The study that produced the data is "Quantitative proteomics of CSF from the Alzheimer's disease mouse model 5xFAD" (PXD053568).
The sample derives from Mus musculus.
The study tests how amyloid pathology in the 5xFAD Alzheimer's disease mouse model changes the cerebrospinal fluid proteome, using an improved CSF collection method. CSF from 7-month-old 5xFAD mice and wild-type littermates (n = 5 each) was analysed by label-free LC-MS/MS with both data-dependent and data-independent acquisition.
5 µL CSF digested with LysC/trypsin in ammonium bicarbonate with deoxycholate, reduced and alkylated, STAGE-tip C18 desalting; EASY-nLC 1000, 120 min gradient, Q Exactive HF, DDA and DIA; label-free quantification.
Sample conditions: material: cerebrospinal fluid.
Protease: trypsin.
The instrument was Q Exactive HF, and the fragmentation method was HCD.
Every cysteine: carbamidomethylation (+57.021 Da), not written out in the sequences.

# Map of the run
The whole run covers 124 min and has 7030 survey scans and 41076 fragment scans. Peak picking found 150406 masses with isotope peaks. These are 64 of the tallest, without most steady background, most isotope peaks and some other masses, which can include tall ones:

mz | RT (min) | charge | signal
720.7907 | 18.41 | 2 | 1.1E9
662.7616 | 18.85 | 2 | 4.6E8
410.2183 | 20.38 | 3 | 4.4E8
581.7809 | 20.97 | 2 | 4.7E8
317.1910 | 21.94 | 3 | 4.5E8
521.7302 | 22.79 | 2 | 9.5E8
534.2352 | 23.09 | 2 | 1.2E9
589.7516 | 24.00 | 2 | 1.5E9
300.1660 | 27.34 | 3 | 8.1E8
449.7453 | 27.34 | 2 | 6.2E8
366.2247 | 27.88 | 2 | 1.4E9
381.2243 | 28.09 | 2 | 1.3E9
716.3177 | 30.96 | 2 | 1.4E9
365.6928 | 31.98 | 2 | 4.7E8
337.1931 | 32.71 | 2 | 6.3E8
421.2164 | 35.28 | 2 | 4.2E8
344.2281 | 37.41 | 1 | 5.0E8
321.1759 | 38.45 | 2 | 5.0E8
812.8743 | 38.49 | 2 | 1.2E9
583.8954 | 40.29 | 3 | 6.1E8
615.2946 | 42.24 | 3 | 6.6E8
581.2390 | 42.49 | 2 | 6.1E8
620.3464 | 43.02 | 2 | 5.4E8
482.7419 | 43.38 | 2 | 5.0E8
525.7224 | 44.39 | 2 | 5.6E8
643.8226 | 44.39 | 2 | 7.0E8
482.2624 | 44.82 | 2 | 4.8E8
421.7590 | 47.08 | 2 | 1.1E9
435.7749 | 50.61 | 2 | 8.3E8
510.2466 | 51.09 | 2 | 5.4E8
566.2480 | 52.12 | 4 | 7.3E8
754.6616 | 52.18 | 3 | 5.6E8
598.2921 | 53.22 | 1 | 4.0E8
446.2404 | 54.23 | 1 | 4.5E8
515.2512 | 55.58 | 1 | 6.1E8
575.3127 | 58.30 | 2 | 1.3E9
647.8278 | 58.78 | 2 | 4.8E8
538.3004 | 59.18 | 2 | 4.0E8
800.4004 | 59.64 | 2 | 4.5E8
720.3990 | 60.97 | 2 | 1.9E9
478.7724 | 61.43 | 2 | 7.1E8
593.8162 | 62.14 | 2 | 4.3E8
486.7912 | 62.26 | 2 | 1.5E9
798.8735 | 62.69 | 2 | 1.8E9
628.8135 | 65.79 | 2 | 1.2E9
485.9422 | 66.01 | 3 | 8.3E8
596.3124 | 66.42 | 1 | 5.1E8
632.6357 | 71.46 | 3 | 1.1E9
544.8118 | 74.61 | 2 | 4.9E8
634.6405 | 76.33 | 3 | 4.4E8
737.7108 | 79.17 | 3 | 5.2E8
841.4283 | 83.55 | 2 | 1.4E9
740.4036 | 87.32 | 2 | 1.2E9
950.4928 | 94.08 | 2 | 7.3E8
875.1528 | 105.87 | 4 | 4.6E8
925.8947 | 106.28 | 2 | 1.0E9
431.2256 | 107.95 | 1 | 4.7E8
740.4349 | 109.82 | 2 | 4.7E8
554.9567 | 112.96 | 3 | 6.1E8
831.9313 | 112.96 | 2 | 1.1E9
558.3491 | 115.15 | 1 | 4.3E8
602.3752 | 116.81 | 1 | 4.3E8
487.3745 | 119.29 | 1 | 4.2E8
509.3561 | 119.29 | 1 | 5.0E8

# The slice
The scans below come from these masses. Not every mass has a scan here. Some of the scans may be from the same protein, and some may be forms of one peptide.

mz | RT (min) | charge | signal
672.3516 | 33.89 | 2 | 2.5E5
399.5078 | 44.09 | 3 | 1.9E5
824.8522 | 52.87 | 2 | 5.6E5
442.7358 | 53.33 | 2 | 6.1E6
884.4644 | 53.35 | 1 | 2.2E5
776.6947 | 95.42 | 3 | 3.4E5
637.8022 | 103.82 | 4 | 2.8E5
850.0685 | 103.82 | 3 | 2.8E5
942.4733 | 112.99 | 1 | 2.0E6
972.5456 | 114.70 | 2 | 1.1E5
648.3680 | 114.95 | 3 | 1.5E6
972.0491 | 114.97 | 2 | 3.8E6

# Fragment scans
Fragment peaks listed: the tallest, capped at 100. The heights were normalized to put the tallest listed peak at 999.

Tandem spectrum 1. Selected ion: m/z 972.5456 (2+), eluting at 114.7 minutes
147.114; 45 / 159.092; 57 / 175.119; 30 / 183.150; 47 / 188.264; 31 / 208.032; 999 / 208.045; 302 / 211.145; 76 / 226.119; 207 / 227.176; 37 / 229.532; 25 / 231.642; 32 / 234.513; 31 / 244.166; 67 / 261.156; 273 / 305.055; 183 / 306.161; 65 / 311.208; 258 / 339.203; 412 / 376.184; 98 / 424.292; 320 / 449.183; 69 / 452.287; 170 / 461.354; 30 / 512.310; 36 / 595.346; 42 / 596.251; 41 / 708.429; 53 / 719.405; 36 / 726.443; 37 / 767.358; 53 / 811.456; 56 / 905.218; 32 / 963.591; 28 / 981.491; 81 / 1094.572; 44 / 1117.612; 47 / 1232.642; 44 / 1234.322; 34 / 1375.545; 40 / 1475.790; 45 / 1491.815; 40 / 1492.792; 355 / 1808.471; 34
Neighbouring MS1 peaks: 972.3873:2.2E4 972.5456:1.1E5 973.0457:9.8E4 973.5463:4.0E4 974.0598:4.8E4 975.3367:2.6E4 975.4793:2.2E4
Ion assignments: 147.11 y1 +K, 261.16 y2 +N, 376.18 y3 +N[+0.9840], 767.36 y6 +YLD, 981.49 y8 +TL, 1094.57 y9 +L, 1492.79 y13, 211.15 b2 +LP, 339.20 b4 +AG, 452.29 b5 +L, 963.59 b10, 719.41 b8-H2O, 183.15 a2, 311.21 a4, 424.29 a5, 226.12 int(PAG), 512.31 int(PTSLL)
Best candidate: LPAGLPTSLLTLYLDN[+0.9840]NK, probability 85%

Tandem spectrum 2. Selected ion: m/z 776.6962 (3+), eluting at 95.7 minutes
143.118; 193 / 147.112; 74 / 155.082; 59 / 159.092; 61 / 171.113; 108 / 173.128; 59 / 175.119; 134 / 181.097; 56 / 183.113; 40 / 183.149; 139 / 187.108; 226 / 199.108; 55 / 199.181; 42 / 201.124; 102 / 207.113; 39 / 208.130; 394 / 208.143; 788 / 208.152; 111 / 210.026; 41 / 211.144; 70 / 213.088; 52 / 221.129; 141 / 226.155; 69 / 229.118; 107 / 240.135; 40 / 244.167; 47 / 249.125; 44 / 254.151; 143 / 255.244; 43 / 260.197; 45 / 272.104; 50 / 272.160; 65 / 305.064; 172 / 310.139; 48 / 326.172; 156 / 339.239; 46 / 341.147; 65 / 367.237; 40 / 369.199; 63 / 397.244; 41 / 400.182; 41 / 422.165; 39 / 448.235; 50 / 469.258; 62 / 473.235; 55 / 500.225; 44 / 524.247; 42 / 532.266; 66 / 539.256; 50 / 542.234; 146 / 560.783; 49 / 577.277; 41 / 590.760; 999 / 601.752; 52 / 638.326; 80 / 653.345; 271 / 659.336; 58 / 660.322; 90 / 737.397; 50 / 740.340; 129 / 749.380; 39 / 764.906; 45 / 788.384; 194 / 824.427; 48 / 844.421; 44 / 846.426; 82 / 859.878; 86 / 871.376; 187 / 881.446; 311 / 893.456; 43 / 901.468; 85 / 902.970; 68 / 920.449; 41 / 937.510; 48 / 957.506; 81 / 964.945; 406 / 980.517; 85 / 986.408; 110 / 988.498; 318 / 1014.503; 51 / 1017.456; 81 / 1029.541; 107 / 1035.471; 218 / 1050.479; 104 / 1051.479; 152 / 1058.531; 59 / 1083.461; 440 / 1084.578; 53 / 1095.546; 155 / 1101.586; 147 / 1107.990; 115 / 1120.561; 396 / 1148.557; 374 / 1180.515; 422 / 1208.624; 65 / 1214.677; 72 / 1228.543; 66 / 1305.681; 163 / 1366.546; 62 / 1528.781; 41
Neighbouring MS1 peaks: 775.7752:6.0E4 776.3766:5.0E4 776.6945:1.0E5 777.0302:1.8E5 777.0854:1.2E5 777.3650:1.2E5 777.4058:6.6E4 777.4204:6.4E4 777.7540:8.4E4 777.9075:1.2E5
Ion assignments: no ion series assigned
Best candidate: unassigned

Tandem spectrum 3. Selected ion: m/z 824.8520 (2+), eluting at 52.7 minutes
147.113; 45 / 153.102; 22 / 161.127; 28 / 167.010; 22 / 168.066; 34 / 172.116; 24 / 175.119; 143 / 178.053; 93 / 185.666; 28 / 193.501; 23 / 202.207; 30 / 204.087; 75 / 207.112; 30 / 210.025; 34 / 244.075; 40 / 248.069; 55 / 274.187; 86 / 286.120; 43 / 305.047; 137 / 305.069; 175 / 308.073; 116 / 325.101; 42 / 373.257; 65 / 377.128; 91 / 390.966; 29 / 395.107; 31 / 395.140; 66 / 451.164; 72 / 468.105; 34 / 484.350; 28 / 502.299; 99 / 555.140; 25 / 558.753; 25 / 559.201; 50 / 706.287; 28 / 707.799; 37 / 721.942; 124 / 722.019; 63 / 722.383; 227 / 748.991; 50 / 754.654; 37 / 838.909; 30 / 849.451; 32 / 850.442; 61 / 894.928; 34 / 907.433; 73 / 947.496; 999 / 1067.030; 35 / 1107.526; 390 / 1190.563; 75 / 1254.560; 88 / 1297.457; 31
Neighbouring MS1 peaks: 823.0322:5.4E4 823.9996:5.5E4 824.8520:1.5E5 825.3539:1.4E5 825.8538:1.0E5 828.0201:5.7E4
Ion assignments: 175.12 y1 +R, 274.19 y2 +V, 373.26 y3 +V, 502.30 y4 +E, 722.38 y6 +GY, 850.44 y7 +Q, 947.50 y8 +P, 1107.53 y9 +C, 1254.56 y10 +M[+15.9949], 707.80 y11++ +C, 395.14 b3 +FSC, 1190.56 y10-CH4SO, 377.13 b3-H2O, 207.11 a2, 248.07 int(SC), 308.07 int(CM[+15.9949]), 395.11 int(SCM[+15.9949]), 468.11 int(CM[+15.9949]C), 555.14 int(SCM[+15.9949]C)
Best candidate: FSCM[+15.9949]CPQGYEVVR, probability 99%

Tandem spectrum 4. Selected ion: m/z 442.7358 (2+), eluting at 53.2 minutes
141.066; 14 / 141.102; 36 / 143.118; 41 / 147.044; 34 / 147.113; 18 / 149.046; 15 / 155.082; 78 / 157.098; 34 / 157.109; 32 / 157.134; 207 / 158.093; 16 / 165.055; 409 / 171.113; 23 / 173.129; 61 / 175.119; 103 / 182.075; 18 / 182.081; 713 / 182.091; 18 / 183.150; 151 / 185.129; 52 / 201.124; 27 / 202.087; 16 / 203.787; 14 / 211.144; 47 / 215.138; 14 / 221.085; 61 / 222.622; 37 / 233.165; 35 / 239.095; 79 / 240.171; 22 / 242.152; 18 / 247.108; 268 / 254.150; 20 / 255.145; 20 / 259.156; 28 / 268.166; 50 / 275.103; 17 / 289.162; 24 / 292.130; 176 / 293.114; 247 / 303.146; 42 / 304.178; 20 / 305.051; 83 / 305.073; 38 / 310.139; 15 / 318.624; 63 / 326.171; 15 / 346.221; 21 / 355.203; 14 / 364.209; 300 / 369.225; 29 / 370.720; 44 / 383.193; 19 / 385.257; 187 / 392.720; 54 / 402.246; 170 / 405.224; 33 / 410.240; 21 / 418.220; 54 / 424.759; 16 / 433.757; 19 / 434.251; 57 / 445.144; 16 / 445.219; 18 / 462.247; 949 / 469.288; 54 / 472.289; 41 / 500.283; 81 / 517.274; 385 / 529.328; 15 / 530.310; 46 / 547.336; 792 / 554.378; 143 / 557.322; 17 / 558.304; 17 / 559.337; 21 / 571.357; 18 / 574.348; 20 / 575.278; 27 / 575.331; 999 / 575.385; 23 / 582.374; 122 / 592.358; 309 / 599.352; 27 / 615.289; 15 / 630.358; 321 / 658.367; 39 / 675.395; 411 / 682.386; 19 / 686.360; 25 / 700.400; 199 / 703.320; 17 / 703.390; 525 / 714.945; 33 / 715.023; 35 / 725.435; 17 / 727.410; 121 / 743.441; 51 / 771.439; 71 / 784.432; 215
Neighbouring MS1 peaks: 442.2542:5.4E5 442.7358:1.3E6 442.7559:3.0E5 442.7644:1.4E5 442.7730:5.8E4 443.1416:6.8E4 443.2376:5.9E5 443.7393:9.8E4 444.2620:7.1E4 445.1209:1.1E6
Ion assignments: 182.08 y1 +Y, 310.14 y2 +Q, 304.18 b2 +RF, 405.22 b3 +T, 462.25 b4 +G, 575.33 b5 +L, 703.39 b6 +Q, 292.13 y2-H2O, 293.11 y2-NH3, 445.22 b4-NH3, 222.62 b4-H2O++, 557.32 b5-H2O, 558.30 b5-NH3, 686.36 b6-NH3, 434.25 a4, 547.34 a5, 675.40 a6
Best candidate: RFTGLQY, probability 95%

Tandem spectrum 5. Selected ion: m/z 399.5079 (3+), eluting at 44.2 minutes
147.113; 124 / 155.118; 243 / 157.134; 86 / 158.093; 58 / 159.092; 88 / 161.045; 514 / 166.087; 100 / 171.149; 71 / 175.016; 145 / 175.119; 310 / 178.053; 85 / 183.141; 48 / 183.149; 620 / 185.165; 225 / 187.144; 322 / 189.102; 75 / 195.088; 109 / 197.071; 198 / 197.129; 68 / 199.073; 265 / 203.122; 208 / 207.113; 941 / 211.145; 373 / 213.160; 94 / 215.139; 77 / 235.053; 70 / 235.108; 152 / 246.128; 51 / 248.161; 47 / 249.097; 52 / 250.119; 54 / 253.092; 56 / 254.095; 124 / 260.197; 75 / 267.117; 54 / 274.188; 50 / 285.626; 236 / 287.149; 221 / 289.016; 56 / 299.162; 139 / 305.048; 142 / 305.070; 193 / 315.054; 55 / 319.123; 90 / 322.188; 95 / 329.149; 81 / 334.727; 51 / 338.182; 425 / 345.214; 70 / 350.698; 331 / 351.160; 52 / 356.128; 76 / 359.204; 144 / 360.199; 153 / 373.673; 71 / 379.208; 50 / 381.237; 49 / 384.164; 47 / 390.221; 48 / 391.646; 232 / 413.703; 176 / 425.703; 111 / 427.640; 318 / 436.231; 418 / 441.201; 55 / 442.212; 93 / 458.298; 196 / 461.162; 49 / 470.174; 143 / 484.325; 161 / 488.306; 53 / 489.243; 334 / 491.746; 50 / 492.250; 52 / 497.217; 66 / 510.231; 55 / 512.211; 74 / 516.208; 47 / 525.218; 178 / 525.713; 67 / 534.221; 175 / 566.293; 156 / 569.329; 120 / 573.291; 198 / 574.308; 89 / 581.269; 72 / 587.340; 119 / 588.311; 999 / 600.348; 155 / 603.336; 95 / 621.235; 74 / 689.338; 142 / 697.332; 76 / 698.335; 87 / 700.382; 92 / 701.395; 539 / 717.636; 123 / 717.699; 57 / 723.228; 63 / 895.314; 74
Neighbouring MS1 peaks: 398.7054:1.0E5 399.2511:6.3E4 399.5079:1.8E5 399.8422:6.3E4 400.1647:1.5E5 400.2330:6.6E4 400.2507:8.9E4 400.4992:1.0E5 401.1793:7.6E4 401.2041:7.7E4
Ion assignments: 175.12 y1 +R, 322.19 y2 +F, 379.21 y3 +G, 436.23 y4 +G, 573.29 y5 +H, 287.15 y5++, 425.70 y7++ +NY, 461.16 b3 +CWN, 158.09 y1-NH3, 510.23 y8-NH3++, 319.12 a2, 159.09 Imm-W
Best candidate: CWNYHGGFR, probability 90%

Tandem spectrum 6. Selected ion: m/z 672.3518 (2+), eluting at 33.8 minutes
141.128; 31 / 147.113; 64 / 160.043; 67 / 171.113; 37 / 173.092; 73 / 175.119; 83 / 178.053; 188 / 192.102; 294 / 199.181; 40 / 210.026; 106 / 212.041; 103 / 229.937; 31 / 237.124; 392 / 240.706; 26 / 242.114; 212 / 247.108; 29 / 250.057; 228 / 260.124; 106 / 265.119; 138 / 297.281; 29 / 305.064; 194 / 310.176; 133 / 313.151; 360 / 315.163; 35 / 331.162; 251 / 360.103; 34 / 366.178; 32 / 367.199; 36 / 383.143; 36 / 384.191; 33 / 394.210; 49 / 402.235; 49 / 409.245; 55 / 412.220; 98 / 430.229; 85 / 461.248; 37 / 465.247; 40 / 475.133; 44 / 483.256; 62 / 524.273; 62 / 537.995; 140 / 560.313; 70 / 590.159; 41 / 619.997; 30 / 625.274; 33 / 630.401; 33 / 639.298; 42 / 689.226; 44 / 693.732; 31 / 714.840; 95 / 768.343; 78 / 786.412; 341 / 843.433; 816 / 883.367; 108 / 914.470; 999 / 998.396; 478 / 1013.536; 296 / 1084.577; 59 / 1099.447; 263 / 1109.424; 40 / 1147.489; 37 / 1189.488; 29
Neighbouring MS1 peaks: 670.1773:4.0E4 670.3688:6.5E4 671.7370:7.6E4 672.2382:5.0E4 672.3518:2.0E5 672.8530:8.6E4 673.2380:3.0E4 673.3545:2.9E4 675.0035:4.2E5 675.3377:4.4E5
Ion assignments: 175.12 y1 +R, 461.25 y4 +QTG, 560.31 y5 +V, 786.41 y7 +PE, 843.43 y8 +G, 914.47 y9 +A, 1013.54 y10 +V, 1084.58 y11 +A, 260.12 b3 +SAT, 331.16 b4 +A, 430.23 b5 +V, 242.11 b3-H2O, 313.15 b4-H2O, 412.22 b5-H2O, 483.26 b6-H2O, 402.24 a5, 171.11 int(AV), 173.09 int(AT)
Best candidate: SATAVAGPEVQTGR, probability 99%

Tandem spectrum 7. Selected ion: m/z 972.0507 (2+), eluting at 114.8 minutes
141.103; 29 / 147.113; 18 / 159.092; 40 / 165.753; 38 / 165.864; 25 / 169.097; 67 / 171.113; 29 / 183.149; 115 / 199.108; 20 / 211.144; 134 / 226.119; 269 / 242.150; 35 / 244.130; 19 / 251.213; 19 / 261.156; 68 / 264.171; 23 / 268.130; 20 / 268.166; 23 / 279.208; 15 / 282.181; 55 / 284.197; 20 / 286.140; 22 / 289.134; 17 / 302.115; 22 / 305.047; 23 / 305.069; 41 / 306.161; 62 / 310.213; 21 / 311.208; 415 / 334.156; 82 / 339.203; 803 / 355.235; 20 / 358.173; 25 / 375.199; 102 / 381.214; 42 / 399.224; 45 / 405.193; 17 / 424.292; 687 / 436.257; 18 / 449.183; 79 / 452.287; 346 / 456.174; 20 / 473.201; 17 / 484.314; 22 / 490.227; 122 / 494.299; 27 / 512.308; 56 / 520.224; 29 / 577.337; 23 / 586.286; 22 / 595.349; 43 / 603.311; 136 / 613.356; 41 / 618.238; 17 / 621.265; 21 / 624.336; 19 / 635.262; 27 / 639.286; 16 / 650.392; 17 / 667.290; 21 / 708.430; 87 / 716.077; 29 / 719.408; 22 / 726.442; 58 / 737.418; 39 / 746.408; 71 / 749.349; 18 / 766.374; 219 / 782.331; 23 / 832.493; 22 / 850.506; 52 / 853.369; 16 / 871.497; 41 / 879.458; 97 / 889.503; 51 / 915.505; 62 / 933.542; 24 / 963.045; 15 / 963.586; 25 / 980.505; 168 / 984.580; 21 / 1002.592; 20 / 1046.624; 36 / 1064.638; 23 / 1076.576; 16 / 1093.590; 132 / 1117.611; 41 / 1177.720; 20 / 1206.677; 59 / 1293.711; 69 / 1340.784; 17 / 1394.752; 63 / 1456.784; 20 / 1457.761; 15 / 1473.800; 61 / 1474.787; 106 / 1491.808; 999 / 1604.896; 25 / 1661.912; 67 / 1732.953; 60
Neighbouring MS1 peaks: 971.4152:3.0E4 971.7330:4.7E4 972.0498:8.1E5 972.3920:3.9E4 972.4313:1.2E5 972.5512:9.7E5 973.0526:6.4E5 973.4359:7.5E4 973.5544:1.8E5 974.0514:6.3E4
Against scan 1, this peptide measures about 0.99 Da lighter. Recurring here: scan 1's b2, b4, b5, b10, y1 and y2. Shifted by that mass: scan 1's y3 to 375.20, y6 to 766.37, y8 to 980.51, y9 to 1093.59, y13 to 1491.81.
Ion assignments: 147.11 y1 +K, 261.16 y2 +N, 375.20 y3 +N, 490.23 y4 +D, 603.31 y5 +L, 766.37 y6 +Y, 879.46 y7 +L, 980.51 y8 +T, 1093.59 y9 +L, 1206.68 y10 +L, 1293.71 y11 +S, 1394.75 y12 +T, 1491.81 y13 +P, 746.41 y13++, 1604.90 y14 +L, 1661.91 y15 +G, 1732.95 y16 +A, 915.51 y17++ +P, 211.14 b2 +LP, 282.18 b3 +A, 339.20 b4 +G, 452.29 b5 +L, 650.39 b7 +PT, 737.42 b8 +S, 850.51 b9 +L, 963.59 b10 +L, 1064.64 b11 +T, 1177.72 b12 +L, 1340.78 b13 +Y, 244.13 y2-NH3, 358.17 y3-NH3, 473.20 y4-NH3, 586.29 y5-NH3, 749.35 y6-NH3, 1473.80 y13-H2O, 1474.79 y13-NH3, 264.17 b3-H2O, 719.41 b8-H2O, 832.49 b9-H2O, 1046.62 b11-H2O, 183.15 a2, 311.21 a4, 424.29 a5, 963.05 p-H2O++, 141.10 int(PA-CO), 169.10 int(PA), 171.11 int(GL), 199.11 int(PT), 226.12 int(PAG), 242.15 int(AGL), 268.13 int(PTS-H2O), 268.17 int(GLP), 286.14 int(PTS), 399.22 int(LPTS), 436.26 int(PAGLP), 512.31 int(PTSLL), 613.36 int(PTSLLT)
Best candidate: LPAGLPTSLLTLYLDNNK, probability 99%

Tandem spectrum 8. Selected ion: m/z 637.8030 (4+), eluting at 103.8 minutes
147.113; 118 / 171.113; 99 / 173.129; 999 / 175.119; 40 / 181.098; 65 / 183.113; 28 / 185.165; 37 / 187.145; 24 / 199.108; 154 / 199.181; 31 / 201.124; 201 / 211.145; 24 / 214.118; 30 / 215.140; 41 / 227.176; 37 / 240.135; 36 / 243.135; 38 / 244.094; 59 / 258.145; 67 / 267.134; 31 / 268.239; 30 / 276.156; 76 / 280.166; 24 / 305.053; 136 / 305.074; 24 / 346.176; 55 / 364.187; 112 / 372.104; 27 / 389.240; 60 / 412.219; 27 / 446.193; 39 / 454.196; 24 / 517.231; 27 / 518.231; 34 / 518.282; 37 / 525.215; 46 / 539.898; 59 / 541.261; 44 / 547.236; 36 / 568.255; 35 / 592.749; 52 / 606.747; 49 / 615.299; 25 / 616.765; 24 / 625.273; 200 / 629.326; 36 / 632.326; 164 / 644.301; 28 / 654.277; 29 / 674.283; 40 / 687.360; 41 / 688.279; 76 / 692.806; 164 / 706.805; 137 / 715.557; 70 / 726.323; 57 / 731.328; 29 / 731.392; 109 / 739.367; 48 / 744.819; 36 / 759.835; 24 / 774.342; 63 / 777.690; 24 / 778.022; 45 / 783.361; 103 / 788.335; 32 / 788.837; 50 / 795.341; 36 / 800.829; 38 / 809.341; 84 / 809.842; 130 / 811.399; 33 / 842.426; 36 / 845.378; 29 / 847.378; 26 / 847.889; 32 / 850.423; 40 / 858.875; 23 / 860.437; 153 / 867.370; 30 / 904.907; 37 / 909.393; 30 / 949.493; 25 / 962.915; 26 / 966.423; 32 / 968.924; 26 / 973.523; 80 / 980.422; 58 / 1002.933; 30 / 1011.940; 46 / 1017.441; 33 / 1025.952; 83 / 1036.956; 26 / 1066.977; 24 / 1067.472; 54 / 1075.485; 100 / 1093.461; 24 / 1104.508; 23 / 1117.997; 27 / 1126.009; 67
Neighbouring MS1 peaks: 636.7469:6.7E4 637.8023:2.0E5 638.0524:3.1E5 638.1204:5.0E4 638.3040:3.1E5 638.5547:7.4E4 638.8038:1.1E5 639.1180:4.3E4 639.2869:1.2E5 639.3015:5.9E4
Ion assignments: 147.11 y1 +K, 276.16 y2 +E, 389.24 y3 +L, 518.28 y4 +E, 632.33 y5 +N, 731.39 y6 +V, 860.44 y7 +E, 973.52 y8 +L, 968.92 y15++, 1025.95 y16++ +N, 1075.49 y17++ +V, 1126.01 y18++ +T, 201.12 b2 +SI, 258.15 y2-H2O, 615.30 y5-NH3, 842.43 y7-H2O, 1017.44 y16-NH3++, 1066.98 y17-NH3++, 183.11 b2-H2O, 280.17 b3-H2O, 173.13 a2, 412.22 int(PTVN), 541.26 int(PTVNE), 1067.47 y17-NH3++ M+1
Best candidate: SIPTVNENLENYYLEVNELEK with a potassium ion in place of a proton (+37.956 Da); the site is not settled, probability 90%

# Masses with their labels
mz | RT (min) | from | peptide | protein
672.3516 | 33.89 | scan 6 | SATAVAGPEVQTGR | Efemp1
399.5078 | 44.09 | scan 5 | CWNYHGGFR | Efemp1
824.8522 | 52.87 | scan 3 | FSCM[+15.9949]CPQGYEVVR | Efemp1
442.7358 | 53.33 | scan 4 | RFTGLQY | Lum
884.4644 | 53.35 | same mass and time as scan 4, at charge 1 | RFTGLQY | Lum
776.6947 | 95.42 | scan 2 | not assigned | -
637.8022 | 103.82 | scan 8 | SIPTVNENLENYYLEVNELEK with a potassium ion in place of a proton (+37.956 Da) (unlocalised) | Lum
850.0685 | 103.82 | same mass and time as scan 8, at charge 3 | SIPTVNENLENYYLEVNELEK plus a potassium ion in place of a proton (+37.956 Da), site not determined | Lum
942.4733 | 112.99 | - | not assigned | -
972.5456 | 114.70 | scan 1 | LPAGLPTSLLTLYLDN[+0.9840]NK | Lum
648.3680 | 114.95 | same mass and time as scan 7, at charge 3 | LPAGLPTSLLTLYLDNNK | Lum
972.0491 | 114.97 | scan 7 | LPAGLPTSLLTLYLDNNK | Lum

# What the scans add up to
- Scans 1, 4, 7 and 8: 3 peptides of Lumican (Lum, P51885). These scans cover residues 199-216, 227-233 and 268-288 of its 338 residues.
- Scans 3, 5 and 6: 3 peptides of EGF-containing fibulin-like extracellular matrix protein 1 (Efemp1, Q8BPB5). These scans cover residues 121-134, 316-328 and 350-358 of its 493 residues.